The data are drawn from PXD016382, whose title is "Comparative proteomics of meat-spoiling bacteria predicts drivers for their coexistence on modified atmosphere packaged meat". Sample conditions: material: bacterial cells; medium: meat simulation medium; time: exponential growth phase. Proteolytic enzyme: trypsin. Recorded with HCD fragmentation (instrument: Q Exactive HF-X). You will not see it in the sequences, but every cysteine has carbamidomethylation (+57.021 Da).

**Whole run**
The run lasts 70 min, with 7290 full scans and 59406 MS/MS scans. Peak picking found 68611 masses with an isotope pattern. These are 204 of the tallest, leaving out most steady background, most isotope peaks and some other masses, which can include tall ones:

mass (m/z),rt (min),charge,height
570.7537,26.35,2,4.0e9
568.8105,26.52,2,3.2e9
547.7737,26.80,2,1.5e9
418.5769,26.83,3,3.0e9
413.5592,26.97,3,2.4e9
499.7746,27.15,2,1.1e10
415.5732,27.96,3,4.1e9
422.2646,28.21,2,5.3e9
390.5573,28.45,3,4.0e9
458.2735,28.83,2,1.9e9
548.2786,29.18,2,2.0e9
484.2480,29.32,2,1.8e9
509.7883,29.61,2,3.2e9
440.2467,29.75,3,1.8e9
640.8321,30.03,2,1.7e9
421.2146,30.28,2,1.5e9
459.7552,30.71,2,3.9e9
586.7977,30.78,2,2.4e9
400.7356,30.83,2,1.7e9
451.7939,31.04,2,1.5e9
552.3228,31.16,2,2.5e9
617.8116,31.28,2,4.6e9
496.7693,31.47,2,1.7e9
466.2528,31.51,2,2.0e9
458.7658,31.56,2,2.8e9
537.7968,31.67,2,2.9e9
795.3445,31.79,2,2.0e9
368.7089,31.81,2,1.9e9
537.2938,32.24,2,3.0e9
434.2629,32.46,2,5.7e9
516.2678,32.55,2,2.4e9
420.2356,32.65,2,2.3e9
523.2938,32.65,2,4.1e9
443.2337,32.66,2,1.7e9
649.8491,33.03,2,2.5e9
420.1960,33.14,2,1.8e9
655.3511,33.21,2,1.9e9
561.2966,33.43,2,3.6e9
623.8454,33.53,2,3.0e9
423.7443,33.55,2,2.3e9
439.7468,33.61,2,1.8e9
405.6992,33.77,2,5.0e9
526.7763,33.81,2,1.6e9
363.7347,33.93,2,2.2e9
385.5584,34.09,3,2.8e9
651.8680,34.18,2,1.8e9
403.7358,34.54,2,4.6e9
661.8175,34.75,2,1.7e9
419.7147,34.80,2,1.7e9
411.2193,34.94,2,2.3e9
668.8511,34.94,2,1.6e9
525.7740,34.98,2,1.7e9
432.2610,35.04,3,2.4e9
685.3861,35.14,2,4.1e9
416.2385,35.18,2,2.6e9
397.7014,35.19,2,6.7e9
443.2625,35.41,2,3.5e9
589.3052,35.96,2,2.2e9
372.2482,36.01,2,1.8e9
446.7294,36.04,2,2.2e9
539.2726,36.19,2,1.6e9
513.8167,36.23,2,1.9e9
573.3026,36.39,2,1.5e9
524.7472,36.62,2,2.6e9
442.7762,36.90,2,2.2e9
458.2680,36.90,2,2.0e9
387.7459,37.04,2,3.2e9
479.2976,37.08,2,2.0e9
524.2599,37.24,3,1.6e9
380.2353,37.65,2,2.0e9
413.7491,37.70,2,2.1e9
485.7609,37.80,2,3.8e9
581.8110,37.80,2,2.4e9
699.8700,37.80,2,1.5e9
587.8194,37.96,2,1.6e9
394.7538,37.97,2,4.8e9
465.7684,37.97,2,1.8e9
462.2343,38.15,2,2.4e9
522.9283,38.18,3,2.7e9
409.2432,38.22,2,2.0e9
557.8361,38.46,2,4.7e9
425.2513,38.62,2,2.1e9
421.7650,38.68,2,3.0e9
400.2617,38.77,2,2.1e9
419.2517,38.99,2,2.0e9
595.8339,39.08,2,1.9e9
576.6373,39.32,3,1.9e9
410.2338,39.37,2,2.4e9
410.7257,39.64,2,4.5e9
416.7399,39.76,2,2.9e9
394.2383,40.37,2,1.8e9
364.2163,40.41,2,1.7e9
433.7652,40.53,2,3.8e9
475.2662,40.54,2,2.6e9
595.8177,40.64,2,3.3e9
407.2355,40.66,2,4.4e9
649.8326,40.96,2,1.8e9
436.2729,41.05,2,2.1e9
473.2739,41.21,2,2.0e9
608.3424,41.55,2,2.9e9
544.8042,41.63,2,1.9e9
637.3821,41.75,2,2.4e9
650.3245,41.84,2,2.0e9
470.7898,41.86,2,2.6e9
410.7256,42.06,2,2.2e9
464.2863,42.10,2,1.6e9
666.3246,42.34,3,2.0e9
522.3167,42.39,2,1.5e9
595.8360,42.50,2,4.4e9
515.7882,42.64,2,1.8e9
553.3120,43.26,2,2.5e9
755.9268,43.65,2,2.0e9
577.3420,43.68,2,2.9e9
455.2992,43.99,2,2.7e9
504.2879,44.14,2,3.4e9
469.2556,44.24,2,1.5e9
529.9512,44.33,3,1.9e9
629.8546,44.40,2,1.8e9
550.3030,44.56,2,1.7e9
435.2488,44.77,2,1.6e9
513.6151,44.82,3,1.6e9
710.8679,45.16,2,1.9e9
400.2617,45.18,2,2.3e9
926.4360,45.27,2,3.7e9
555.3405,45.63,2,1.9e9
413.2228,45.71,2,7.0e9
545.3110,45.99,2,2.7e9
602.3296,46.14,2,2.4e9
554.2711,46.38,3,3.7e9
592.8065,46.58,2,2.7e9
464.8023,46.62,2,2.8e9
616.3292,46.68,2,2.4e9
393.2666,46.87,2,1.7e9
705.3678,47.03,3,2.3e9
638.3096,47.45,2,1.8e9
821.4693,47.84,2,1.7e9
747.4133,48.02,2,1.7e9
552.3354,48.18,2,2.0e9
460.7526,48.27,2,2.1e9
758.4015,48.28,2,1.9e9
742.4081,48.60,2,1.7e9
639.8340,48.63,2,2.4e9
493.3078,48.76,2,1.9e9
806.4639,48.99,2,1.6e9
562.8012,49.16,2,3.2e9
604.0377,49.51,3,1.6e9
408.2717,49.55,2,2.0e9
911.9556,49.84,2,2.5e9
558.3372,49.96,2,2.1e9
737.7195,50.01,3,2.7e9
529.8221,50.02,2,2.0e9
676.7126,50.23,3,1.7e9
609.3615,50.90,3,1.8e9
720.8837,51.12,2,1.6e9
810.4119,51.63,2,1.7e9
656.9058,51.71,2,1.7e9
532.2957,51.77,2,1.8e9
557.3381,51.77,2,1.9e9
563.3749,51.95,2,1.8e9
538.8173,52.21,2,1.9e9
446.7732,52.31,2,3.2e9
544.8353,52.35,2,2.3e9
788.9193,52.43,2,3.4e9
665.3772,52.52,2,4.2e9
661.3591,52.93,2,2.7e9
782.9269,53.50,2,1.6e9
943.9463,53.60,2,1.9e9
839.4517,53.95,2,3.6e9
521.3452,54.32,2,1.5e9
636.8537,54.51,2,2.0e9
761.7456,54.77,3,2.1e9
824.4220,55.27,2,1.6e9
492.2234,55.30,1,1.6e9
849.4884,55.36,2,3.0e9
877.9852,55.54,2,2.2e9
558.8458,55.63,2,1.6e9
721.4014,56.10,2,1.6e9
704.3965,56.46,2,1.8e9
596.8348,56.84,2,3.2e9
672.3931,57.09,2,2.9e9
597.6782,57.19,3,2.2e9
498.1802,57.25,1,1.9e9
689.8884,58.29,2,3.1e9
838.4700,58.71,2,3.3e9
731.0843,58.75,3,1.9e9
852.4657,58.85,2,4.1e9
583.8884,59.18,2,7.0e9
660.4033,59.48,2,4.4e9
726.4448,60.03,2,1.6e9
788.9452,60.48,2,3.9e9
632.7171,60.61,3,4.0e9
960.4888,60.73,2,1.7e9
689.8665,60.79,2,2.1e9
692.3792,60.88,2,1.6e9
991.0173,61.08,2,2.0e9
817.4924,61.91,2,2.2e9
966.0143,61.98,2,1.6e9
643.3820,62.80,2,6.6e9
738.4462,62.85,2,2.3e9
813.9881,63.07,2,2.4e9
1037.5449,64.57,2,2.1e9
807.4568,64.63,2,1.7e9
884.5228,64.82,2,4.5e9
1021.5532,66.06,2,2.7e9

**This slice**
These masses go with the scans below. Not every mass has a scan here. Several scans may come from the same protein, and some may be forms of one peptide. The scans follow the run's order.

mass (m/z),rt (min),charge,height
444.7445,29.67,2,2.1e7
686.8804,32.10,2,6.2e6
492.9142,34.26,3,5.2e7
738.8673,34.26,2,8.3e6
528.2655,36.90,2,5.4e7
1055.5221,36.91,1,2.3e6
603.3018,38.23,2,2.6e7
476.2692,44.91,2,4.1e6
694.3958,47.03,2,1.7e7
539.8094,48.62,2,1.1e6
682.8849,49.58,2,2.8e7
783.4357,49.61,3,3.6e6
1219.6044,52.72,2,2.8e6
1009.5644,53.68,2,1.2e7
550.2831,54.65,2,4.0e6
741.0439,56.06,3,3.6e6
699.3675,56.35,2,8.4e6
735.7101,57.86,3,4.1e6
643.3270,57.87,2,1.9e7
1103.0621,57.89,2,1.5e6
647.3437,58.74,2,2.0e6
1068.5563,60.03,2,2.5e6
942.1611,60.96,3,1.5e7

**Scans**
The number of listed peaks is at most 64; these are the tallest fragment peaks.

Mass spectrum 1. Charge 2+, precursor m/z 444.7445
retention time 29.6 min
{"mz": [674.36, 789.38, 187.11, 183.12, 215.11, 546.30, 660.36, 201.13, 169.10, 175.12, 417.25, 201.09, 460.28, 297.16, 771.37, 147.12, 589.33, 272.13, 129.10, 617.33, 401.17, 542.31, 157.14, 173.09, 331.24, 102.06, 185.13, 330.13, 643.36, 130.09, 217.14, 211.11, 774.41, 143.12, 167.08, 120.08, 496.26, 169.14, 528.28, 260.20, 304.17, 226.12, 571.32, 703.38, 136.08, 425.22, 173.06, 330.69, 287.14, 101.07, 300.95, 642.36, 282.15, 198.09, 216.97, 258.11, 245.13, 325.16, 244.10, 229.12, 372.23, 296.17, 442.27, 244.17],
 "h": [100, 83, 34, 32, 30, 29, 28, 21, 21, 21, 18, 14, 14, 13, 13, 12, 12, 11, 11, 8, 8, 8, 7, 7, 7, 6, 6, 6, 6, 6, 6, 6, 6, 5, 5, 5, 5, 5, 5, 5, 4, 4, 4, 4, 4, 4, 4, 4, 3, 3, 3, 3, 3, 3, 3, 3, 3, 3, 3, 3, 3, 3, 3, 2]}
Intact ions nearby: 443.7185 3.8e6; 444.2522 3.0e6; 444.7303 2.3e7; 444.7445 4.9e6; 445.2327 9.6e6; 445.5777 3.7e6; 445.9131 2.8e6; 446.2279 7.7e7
Explained peaks: 660.36 is y6, 201.13 is a2, 460.28 is y4, 147.12 is y1, 589.33 is y5, 129.10 is y1-H2O, 331.24 is y3, 102.06 is a1, 130.09 is y1-NH3, 211.11 is b2-H2O, 260.20 is y2, 571.32 is y5-H2O, 330.69 is y6++, 642.36 is y6-H2O, 282.15 is b3-H2O, 229.12 is b2, 442.27 is y4-H2O
Candidates:
1) EVAEEAIK [99%]
Source protein: UDP-N-acetylmuramoyl-L-alanyl-D-glutamate--2,6-diaminopimelate ligase (murE, A0A1D2LWG4)

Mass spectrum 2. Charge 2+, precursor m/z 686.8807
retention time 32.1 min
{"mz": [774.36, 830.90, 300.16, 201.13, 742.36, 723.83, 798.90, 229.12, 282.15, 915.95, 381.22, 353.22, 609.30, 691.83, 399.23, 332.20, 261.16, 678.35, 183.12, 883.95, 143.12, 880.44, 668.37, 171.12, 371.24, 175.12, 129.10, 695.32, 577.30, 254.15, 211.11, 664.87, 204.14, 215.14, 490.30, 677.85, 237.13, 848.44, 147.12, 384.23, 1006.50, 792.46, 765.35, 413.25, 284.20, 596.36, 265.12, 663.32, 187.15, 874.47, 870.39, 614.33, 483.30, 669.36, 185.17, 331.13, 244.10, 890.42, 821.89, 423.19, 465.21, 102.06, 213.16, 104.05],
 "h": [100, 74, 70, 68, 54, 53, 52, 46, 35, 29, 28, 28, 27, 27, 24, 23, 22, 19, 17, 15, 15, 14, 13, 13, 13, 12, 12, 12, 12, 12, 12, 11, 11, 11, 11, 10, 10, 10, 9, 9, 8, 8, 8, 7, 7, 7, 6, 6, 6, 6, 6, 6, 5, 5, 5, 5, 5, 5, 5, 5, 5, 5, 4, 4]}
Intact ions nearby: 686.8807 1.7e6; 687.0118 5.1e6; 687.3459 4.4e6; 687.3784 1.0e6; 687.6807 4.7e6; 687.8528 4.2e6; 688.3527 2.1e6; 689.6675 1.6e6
Explained peaks: 175.12 is y1, 490.30 is y9++, 237.13 is a2, 792.46 is y7-NH3, 596.36 is y5, 265.12 is b2, 465.21 is b4, 102.06 is imm. E
Candidates:
1) TYEAVGRPLPNR [90%]
Source protein: Dihydrofolate reductase (dfrA, A0A1D2KV79)

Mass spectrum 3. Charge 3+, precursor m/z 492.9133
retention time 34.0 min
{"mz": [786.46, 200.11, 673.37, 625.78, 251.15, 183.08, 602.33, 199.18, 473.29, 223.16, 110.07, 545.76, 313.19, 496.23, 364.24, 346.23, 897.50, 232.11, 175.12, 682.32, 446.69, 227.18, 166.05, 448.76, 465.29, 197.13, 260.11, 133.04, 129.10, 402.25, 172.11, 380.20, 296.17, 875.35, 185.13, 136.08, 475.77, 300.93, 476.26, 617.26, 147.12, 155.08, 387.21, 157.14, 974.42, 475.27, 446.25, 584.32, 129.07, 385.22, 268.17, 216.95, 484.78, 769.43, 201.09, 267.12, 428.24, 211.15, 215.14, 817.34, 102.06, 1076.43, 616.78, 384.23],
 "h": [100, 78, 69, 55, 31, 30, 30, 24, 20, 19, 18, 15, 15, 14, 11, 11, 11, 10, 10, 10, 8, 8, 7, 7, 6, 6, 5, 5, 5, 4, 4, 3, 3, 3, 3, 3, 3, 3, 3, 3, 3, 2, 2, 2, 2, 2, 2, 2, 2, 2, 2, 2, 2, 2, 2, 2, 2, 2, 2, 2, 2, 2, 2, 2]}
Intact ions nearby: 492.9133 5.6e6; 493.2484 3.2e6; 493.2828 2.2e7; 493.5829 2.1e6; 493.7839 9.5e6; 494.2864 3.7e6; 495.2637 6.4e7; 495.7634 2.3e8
Explained peaks: 625.78 is y11++, 199.18 is a2, 545.76 is y10++, 496.23 is y9++, 175.12 is y1, 682.32 is y12++, 446.69 is y8++, 227.18 is b2, 133.04 is imm. C(cam), 875.35 is y8-NH3, 617.26 is y11-NH3++, 387.21 is b3, 974.42 is y9-NH3, 446.25 is y3, 428.24 is y3-H2O, 616.78 is y11-H2O++
Candidates:
1) IICVVGCGGDRDR [99%]
Source protein: UDP-N-acetylmuramoyl-L-alanyl-D-glutamate--2,6-diaminopimelate ligase (murE, A0A1D2LWG4)

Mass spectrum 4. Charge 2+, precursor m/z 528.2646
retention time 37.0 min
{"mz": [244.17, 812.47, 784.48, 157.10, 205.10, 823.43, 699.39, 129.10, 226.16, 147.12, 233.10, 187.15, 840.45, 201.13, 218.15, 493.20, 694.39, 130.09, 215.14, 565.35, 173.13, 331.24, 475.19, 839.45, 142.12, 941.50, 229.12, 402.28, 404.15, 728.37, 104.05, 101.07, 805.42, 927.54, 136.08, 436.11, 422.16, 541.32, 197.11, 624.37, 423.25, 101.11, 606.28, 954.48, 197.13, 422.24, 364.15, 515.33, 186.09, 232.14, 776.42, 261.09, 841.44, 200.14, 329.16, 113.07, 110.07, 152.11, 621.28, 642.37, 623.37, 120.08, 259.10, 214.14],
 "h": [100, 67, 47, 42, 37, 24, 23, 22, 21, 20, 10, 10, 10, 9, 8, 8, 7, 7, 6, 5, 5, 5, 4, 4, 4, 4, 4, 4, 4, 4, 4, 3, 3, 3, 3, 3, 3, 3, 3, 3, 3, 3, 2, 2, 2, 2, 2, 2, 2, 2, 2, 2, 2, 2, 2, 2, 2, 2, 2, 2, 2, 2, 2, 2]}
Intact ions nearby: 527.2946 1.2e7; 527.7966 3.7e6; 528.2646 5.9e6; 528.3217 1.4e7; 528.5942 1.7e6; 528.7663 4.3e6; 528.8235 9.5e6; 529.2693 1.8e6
Explained peaks: 205.10 is a2, 823.43 is y7, 129.10 is y1-H2O, 147.12 is y1, 233.10 is b2, 201.13 is y2-NH3, 218.15 is y2, 493.20 is int EEYA, 694.39 is y6, 130.09 is y1-NH3, 565.35 is y5, 331.24 is y3, 402.28 is y4, 404.15 is int EEY-H2O, 104.05 is imm. M, 805.42 is y7-H2O, 136.08 is imm. Y, 422.16 is int EEY, 101.11 is imm. K, 954.48 is y8, 364.15 is int EYA, 200.14 is y2-H2O
Candidates:
1) TMEEYAIAK [99%]
Source protein: UDP-N-acetylmuramoyl-L-alanyl-D-glutamate--2,6-diaminopimelate ligase (murE, A0A1D2LWG4)

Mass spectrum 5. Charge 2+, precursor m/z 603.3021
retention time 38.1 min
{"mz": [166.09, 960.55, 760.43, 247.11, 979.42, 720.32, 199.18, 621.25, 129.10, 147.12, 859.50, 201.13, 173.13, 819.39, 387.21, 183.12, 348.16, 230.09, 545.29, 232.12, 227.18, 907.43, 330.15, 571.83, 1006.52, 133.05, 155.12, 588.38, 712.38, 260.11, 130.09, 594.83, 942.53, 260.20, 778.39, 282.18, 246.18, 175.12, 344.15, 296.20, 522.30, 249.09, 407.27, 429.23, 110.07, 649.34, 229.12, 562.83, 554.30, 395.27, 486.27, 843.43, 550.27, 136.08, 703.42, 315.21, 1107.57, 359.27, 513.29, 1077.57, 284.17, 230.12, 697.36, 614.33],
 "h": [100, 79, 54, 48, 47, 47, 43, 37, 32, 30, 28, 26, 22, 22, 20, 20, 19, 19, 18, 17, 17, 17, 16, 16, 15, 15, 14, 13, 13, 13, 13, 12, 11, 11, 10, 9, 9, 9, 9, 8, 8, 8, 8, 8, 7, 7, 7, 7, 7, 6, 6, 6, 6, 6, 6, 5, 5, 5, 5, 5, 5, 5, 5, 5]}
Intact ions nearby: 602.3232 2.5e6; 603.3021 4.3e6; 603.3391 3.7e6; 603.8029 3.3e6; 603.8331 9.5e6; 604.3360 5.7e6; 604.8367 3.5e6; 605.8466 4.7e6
Against scan 3, this peptide measures about 271.13 Da lighter. Shared peaks include scan 3's b2, b3 and y1.
Explained peaks: 979.42 is y9, 720.32 is y7, 199.18 is a2, 621.25 is y6, 819.39 is y8, 387.21 is b3, 227.18 is b2, 133.05 is imm. C(cam), 175.12 is y1
Candidates:
1) IICVVGCGGDR [99%]
Source protein: UDP-N-acetylmuramoyl-L-alanyl-D-glutamate--2,6-diaminopimelate ligase (murE, A0A1D2LWG4)
Another precursor seems to contribute: VM[Oxidation]TVGDTQLVK, 2+, precursor 603.83. Ions: 147.12 is y1, 246.18 is y2, 247.11 is b2, 348.16 is b3, 359.27 is y3, 588.38 is y5, 760.43 is y7, 859.50 is y8, 960.55 is y9

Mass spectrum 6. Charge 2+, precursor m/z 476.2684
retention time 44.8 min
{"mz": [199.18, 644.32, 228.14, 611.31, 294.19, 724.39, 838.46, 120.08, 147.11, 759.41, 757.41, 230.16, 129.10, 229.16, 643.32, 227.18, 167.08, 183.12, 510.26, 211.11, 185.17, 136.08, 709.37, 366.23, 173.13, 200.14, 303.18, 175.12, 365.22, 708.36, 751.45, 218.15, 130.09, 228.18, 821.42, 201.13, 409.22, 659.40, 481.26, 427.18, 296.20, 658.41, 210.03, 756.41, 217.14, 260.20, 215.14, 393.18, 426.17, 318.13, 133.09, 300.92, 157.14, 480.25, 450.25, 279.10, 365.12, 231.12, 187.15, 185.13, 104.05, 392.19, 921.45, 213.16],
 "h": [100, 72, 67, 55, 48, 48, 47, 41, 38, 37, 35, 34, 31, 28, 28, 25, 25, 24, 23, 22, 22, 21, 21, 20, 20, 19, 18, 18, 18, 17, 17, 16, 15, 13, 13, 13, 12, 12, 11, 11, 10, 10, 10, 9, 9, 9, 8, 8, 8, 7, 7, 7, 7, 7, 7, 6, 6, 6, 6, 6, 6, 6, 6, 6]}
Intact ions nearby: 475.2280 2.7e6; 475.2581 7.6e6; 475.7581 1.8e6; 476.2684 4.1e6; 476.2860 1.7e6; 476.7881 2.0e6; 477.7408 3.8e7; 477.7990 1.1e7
Explained peaks: 228.14 is b2, 611.31 is y5, 294.19 is y2, 724.39 is y6, 120.08 is imm. F, 147.11 is y1, 129.10 is y1-H2O, 510.26 is y4, 211.11 is b2-NH3, 200.14 is a2, 130.09 is y1-NH3, 821.42 is y7-NH3, 409.22 is y3, 318.13 is int TTD, 392.19 is y3-NH3
Candidates:
1) LNITTDFK [95%]
Source protein: GHKL domain-containing protein (CNY62_09155, A0A1D2LXI3)

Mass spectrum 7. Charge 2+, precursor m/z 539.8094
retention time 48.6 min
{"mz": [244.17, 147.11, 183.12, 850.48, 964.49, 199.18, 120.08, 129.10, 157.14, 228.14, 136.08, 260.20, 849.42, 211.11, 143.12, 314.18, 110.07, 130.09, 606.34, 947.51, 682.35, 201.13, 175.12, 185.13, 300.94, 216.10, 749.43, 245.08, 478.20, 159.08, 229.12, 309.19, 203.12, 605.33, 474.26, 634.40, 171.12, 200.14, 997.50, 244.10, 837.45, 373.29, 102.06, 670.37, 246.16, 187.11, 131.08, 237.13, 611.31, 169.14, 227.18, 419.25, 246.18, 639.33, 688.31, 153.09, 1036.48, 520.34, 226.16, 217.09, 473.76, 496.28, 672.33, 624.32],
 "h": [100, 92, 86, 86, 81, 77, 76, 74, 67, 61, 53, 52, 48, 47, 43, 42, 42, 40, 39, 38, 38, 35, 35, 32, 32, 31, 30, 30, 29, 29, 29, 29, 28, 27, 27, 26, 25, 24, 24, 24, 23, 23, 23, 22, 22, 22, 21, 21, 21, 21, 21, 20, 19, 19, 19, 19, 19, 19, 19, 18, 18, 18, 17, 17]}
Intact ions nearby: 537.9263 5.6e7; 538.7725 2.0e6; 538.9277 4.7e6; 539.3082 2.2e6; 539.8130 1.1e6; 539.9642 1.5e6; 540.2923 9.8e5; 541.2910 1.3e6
Explained peaks: 147.11 is y1, 850.48 is y7, 120.08 is imm. F, 129.10 is y1-H2O, 228.14 is b2, 260.20 is y2, 211.11 is b2-NH3, 130.09 is y1-NH3, 749.43 is y6, 478.20 is int TDNF, 474.26 is y8-H2O++ isotope, 634.40 is y5, 200.14 is a2, 373.29 is y3, 473.76 is y8-H2O++
Candidates:
1) LNTDNFILK isolated at M+1 [99%]
Source protein: GHKL domain-containing protein (CNY62_09155, A0A1D2LXI3)

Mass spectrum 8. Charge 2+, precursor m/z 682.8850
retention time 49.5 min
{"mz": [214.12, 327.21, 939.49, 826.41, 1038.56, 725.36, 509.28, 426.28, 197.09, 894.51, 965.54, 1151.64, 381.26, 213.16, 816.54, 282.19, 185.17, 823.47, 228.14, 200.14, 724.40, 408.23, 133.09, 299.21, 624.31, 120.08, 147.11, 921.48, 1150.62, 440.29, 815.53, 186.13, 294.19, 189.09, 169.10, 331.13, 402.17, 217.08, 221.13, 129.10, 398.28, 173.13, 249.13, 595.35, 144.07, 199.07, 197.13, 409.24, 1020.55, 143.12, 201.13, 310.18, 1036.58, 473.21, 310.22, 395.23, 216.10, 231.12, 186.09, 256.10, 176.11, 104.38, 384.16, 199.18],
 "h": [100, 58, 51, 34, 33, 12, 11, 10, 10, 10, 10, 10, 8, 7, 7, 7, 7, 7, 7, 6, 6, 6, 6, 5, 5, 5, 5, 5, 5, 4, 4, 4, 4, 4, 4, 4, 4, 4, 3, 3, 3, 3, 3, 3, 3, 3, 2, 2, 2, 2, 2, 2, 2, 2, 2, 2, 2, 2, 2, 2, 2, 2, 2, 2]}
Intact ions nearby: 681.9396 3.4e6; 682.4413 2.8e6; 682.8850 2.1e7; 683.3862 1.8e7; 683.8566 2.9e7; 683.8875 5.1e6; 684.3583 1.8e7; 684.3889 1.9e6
Explained peaks: 214.12 is b2, 327.21 is b3, 939.49 is y8, 826.41 is y7, 1038.56 is y9, 725.36 is y6, 509.28 is y4, 426.28 is b4, 197.09 is b2-NH3, 1151.64 is y10, 213.16 is int IV, 185.17 is int IV-CO, 228.14 is int NI, 200.14 is int NI-CO, 408.23 is y3, 299.21 is a3, 624.31 is y5, 120.08 is imm. F, 147.11 is y1, 921.48 is y8-H2O, 440.29 is int NIVL, 186.13 is a2, 294.19 is y2, 129.10 is y1-H2O, 398.28 is a4, 1020.55 is y9-H2O, 310.18 is b3-NH3, 216.10 is int TN
Candidates:
1) VNIVLTTDTNFK [99%]
Source protein: Dihydrofolate reductase (dfrA, A0A1D2KV79)
Another precursor seems to contribute: DTGGAAAVESLTFK, 2+, precursor 683.86. Ions: 217.08 is b2, 331.13 is b4, 395.23 is y3, 402.17 is b5, 473.21 is b6, 595.35 is y5, 724.40 is y6, 823.47 is y7, 894.51 is y8, 965.54 is y9, 1036.58 is y10, 1150.62 is y12

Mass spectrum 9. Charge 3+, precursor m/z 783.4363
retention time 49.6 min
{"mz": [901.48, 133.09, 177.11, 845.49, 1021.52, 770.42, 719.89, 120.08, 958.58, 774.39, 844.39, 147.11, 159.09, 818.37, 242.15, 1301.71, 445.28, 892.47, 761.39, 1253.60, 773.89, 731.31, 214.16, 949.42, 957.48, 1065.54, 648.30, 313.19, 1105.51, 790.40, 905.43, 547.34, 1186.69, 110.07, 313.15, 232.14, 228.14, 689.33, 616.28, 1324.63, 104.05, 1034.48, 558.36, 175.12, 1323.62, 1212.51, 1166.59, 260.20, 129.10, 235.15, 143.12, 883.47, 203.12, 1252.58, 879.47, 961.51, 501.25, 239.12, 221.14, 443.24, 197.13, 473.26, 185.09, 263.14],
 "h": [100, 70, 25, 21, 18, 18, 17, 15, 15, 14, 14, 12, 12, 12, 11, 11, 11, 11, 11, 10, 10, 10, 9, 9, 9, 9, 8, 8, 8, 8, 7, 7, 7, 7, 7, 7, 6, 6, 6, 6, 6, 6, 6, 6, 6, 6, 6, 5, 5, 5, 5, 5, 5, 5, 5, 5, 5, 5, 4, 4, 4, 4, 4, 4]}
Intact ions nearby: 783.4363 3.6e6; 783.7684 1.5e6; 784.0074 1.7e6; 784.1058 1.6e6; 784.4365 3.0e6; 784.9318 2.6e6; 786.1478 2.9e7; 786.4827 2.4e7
Explained peaks: no assignments
Candidates: no confident match

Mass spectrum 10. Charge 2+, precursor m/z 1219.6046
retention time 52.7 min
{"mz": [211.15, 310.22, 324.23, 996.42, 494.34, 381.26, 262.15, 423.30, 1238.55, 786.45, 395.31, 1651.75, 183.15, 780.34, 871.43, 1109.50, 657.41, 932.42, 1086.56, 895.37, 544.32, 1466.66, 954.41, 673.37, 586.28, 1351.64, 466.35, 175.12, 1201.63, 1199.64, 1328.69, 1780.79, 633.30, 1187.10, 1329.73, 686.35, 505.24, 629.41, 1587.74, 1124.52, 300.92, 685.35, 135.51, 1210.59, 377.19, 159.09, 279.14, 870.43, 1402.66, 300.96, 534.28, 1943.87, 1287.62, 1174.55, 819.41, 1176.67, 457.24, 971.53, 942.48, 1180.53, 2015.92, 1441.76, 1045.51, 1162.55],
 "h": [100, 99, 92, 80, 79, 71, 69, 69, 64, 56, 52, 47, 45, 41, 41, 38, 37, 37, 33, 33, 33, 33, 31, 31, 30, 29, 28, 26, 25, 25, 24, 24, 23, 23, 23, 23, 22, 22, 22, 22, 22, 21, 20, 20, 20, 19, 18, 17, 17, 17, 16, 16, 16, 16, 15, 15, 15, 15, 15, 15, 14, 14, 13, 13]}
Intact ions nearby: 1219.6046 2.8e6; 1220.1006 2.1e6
Explained peaks: 211.15 is b2, 310.22 is int PLV, 324.23 is b3, 996.42 is y8, 494.34 is b5, 381.26 is int PLVA, 262.15 is y2, 423.30 is b4, 1238.55 is y10, 786.45 is b7, 1651.75 is y14, 183.15 is a2, 780.34 is y6, 1109.50 is y9, 657.41 is b6, 932.42 is y8-CH4SO, 1086.56 is b10, 895.37 is y7, 1466.66 is y12, 673.37 is int PLVAYE, 1351.64 is y11, 466.35 is a5, 175.12 is y1, 1199.64 is b11, 1328.69 is b12, 1780.79 is y15, 633.30 is y5, 1187.10 is parent-CH4SO++, 505.24 is y4, 629.41 is a6, 1587.74 is y14-CH4SO, 1210.59 is parent-NH3++, 377.19 is y3, 1402.66 is y12-CH4SO, 1943.87 is y16, 1174.55 is y10-CH4SO, 971.53 is b9, 1045.51 is y9-CH4SO, 1162.55 is y20++
Candidates:
1) LPLVAYEGQDIEITDM[Oxidation]QQDSR isolated at M+1 [99%]
Source protein: UDP-N-acetylmuramoyl-L-alanyl-D-glutamate--2,6-diaminopimelate ligase (murE, A0A1D2LWG4)

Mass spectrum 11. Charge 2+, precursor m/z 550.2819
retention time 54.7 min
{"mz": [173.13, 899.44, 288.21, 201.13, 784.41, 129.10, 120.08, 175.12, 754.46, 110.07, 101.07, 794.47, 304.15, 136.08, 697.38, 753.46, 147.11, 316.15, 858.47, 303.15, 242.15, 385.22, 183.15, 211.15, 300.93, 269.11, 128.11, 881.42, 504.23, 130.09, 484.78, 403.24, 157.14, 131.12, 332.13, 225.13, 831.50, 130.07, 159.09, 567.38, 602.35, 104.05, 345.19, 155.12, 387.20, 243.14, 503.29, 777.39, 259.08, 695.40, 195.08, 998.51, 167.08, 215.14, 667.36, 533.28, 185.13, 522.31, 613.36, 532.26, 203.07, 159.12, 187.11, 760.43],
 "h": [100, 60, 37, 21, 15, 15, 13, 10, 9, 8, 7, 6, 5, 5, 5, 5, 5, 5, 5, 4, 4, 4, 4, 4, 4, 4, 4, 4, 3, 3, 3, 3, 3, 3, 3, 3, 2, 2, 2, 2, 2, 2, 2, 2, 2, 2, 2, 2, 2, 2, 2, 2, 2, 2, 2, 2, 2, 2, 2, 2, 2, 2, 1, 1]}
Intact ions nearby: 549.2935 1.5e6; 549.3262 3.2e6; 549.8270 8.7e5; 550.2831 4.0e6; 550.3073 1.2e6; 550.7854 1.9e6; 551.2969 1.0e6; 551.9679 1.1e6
Explained peaks: 173.13 is a2, 899.44 is y7, 288.21 is y2, 201.13 is b2, 784.41 is y6, 120.08 is imm. F, 175.12 is y1, 697.38 is y5, 316.15 is b3, 881.42 is y7-H2O, 998.51 is y8, 533.28 is y4-NH3, 203.07 is int DS
Candidates:
1) TVDSFFDIR [99%]
Source protein: Uncharacterized protein (CNY62_04195, A0A291BX26)

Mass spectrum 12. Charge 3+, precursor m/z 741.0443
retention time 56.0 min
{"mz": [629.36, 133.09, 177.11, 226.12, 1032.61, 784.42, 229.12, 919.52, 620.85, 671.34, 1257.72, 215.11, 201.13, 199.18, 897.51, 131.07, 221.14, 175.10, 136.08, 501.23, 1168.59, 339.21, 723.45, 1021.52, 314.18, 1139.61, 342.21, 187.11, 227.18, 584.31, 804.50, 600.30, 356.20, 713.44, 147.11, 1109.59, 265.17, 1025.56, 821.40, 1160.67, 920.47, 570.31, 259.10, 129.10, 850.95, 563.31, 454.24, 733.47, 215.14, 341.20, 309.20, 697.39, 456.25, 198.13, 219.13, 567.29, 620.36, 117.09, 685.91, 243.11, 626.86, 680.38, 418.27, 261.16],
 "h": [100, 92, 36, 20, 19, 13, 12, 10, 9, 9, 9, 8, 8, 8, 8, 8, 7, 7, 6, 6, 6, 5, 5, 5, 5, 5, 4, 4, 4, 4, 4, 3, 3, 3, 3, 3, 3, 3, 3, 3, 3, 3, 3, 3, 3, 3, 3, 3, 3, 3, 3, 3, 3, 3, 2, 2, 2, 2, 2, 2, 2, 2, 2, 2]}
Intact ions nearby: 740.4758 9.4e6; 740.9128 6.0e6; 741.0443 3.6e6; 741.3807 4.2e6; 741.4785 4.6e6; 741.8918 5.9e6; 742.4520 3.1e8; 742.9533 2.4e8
Explained peaks: 784.42 is y15-H2O++, 136.08 is imm. Y, 259.10 is b2, 850.95 is y16++
Candidates:
1) EEYVDTAVM[Oxidation]EVSSHALVLGR [55%]
2) other [45%]
Source protein: UDP-N-acetylmuramoyl-L-alanyl-D-glutamate--2,6-diaminopimelate ligase (murE, A0A1D2LWG4), if the peptide is right

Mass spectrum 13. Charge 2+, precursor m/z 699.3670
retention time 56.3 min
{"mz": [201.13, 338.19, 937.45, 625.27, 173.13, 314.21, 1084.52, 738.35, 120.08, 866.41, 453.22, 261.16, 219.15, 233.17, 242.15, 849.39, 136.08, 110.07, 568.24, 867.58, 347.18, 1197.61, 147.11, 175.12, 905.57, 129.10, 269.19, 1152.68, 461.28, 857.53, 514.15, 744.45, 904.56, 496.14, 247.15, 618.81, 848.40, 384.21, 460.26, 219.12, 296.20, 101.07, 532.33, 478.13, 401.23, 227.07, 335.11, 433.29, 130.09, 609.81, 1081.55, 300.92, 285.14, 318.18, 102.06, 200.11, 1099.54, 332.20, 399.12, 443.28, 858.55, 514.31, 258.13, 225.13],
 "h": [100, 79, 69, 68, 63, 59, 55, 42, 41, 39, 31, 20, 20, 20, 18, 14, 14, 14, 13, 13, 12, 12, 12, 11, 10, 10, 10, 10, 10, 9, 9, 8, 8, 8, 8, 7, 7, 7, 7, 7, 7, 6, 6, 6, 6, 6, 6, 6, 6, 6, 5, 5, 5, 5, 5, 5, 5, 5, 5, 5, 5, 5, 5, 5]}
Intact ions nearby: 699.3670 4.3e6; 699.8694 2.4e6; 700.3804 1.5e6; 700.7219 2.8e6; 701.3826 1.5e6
Explained peaks: 201.13 is b2, 338.19 is y2, 937.45 is y8, 625.27 is y5, 173.13 is a2, 314.21 is b3, 1084.52 is y9, 738.35 is y6, 120.08 is imm. F, 866.41 is y7, 453.22 is y3, 261.16 is int LF, 233.17 is int LF-CO, 242.15 is int QL, 849.39 is y7-NH3, 136.08 is imm. Y, 568.24 is y4, 347.18 is int FAQ, 1197.61 is y10, 175.12 is y1, 461.28 is b4, 848.40 is y7-H2O, 460.26 is int LFAQ, 219.12 is int FA, 296.20 is b3-H2O, 101.07 is imm. Q, 433.29 is a4, 200.11 is int AQ, 332.20 is int LFA, 443.28 is b4-H2O, 514.31 is b5-H2O
Candidates:
1) SLLFAQLGN[Deamidated]DYR [99%]
Source protein: UDP-N-acetylmuramoyl-L-alanyl-D-glutamate--2,6-diaminopimelate ligase (murE, A0A1D2LWG4)

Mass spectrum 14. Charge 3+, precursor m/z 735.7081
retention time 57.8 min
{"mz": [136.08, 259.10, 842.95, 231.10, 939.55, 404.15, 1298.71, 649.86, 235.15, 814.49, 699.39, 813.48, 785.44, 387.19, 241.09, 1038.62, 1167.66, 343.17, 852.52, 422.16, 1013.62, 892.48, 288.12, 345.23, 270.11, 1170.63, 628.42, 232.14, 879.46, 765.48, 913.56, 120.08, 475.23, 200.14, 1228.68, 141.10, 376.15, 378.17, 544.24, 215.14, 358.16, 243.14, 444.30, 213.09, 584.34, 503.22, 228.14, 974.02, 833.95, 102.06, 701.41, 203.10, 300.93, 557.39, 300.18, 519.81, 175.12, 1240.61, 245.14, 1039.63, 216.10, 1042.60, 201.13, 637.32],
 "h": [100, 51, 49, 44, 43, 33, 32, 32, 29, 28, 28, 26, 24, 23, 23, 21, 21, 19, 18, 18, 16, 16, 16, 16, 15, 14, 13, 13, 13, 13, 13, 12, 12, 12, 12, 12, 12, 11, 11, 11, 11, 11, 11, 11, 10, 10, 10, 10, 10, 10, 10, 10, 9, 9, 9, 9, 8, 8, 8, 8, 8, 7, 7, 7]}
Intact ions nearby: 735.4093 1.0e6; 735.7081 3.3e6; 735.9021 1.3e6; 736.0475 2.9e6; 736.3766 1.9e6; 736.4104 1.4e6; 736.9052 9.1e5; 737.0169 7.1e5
Explained peaks: 136.08 is imm. Y, 259.10 is b2, 842.95 is y16++, 231.10 is a2, 939.55 is y9, 404.15 is b3-H2O, 1298.71 is y12, 649.86 is y12++, 699.39 is y13++, 785.44 is y15++, 387.19 is int VDTA, 241.09 is b2-H2O, 1038.62 is y10, 1167.66 is y11, 852.52 is y8, 422.16 is b3, 892.48 is y17++, 288.12 is int DTA, 345.23 is y3, 270.11 is int DTA-H2O, 628.42 is y6, 232.14 is y2, 765.48 is y7, 378.17 is int YVD, 444.30 is y4, 584.34 is y11++, 503.22 is b4-H2O, 974.02 is y18++, 833.95 is y16-H2O++, 102.06 is a1, 557.39 is y5, 519.81 is y10++, 175.12 is y1
Candidates:
1) EEYVDTAVMEVSSHALVLGR [99%]
Source protein: UDP-N-acetylmuramoyl-L-alanyl-D-glutamate--2,6-diaminopimelate ligase (murE, A0A1D2LWG4)

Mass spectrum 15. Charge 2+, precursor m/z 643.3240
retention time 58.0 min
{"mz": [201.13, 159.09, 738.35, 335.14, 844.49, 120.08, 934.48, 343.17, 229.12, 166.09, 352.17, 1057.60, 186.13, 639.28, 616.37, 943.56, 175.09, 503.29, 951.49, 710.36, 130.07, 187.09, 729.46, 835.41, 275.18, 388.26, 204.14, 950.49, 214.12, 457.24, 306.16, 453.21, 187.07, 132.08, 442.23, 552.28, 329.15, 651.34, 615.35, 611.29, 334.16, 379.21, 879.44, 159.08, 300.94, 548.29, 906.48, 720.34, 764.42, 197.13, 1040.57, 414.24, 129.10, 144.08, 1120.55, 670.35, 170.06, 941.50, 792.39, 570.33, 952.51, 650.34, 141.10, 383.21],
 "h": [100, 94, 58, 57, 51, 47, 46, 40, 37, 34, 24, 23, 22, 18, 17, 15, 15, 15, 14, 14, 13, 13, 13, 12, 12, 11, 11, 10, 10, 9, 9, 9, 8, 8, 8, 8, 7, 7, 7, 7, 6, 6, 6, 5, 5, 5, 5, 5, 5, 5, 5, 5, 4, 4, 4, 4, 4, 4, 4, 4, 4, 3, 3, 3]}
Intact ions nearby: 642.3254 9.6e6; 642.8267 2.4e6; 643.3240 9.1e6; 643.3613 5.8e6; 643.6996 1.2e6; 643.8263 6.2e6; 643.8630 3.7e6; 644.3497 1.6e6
Explained peaks: no assignments
Candidates: no confident match

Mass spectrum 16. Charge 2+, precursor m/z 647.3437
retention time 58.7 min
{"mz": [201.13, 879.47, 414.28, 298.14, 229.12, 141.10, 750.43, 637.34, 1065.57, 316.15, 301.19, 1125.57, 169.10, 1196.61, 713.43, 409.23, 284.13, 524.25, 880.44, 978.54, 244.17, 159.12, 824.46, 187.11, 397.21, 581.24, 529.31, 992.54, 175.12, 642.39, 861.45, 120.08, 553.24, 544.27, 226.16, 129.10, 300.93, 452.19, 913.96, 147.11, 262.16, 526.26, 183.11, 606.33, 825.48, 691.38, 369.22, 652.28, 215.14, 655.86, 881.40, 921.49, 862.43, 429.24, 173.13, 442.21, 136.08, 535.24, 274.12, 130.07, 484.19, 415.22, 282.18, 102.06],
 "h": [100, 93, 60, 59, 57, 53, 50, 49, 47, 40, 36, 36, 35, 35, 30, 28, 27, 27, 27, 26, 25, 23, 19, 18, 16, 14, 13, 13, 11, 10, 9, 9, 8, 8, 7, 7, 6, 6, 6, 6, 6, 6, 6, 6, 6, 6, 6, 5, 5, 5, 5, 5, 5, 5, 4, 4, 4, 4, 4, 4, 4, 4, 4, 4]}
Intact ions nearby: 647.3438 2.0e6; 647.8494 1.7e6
Explained peaks: 201.13 is a2, 879.47 is y7, 298.14 is b3-H2O, 229.12 is b2, 750.43 is y6, 637.34 is y5, 1065.57 is y9, 316.15 is b3, 169.10 is int SV-H2O, 409.23 is y3, 524.25 is y4, 978.54 is y8, 159.12 is int SV-CO, 187.11 is int SV, 397.21 is b4-H2O, 175.12 is y1, 861.45 is y7-H2O, 120.08 is imm. F, 544.27 is b5, 262.16 is y2, 526.26 is b5-H2O, 415.22 is b4, 102.06 is imm. E
Candidates:
1) DLSVEIIDFSR [90%]
Source protein: GHKL domain-containing protein (CNY62_09155, A0A1D2LXI3)

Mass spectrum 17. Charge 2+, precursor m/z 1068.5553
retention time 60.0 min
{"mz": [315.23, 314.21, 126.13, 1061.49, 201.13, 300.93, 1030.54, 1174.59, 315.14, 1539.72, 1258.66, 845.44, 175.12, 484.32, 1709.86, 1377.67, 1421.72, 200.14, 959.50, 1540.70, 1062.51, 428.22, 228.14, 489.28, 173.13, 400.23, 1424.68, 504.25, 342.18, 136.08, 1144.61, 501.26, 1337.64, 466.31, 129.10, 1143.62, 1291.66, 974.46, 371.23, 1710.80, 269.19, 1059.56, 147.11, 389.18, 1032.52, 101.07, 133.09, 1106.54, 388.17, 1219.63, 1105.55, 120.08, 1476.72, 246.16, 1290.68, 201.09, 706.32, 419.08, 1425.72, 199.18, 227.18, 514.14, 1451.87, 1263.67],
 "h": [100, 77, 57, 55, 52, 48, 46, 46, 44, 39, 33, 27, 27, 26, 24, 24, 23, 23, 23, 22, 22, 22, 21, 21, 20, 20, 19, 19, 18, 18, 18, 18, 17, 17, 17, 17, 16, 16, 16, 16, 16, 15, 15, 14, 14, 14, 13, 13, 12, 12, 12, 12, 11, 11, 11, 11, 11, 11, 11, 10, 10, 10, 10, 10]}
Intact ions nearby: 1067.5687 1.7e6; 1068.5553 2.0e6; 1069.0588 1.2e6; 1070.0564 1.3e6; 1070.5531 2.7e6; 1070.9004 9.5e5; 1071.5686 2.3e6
Explained peaks: 314.21 is b3, 1061.49 is y9, 201.13 is b2, 1174.59 is y10, 1539.72 is y13, 845.44 is y7, 175.12 is y1, 484.32 is b5, 959.50 is y17-H2O++, 173.13 is a2, 1424.68 is y12, 504.25 is y4, 342.18 is int NNI, 136.08 is imm. Y, 1337.64 is y11, 466.31 is b5-H2O, 974.46 is y8, 1059.56 is parent-H2O++, 246.16 is y2
Candidates:
1) SLLIGIDSYLSENNIEEAR [90%]
Source protein: GHKL domain-containing protein (CNY62_09155, A0A1D2LXI3)

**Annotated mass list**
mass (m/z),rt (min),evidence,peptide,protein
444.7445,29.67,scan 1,EVAEEAIK,murE
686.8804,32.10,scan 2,TYEAVGRPLPNR,dfrA
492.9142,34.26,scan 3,IICVVGCGGDRDR,murE
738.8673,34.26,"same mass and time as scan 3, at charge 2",IICVVGCGGDRDR,murE
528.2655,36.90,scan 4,TMEEYAIAK,murE
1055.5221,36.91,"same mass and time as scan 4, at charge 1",TMEEYAIAK,murE
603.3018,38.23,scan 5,IICVVGCGGDR,murE
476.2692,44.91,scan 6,LNITTDFK,GHKL domain-containing protein (A0A1D2LXI3)
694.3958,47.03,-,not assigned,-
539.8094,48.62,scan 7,LNTDNFILK isolated at M+1,GHKL domain-containing protein (A0A1D2LXI3)
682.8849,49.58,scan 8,VNIVLTTDTNFK,dfrA
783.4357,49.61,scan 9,not assigned,-
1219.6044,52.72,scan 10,LPLVAYEGQDIEITDM[Oxidation]QQDSR isolated at M+1,murE
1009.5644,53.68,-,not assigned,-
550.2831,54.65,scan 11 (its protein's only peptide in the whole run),TVDSFFDIR,Uncharacterized protein (A0A291BX26) (rests on one peptide)
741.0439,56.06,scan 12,EEYVDTAVM[Oxidation]EVSSHALVLGR (uncertain),"murE, if the peptide is right"
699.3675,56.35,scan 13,SLLFAQLGN[Deamidated]DYR,murE
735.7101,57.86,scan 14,EEYVDTAVMEVSSHALVLGR,murE
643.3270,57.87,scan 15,not assigned,-
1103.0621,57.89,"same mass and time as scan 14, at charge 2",EEYVDTAVMEVSSHALVLGR,murE
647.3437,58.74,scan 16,DLSVEIIDFSR,GHKL domain-containing protein (A0A1D2LXI3)
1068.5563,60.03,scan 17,SLLIGIDSYLSENNIEEAR,GHKL domain-containing protein (A0A1D2LXI3)
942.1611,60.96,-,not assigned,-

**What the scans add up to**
- Scans 1, 3, 4, 5, 10, 13 and 14: 7 peptides of UDP-N-acetylmuramoyl-L-alanyl-D-glutamate--2,6-diaminopimelate ligase (murE, A0A1D2LWG4). These scans cover residues 10-30, 166-185, 209-229, 373-385 and 478-485 of its 488 residues. Scan 12 may belong here too.
- Scans 2 and 8: 2 peptides of Dihydrofolate reductase (dfrA, A0A1D2KV79). These scans cover residues 46-69 of its 161 residues.
- Scans 6, 7, 16 and 17: 4 peptides of GHKL domain-containing protein (CNY62_09155, A0A1D2LXI3). These scans cover residues 207-215, 237-255 and 305-323 of its 421 residues.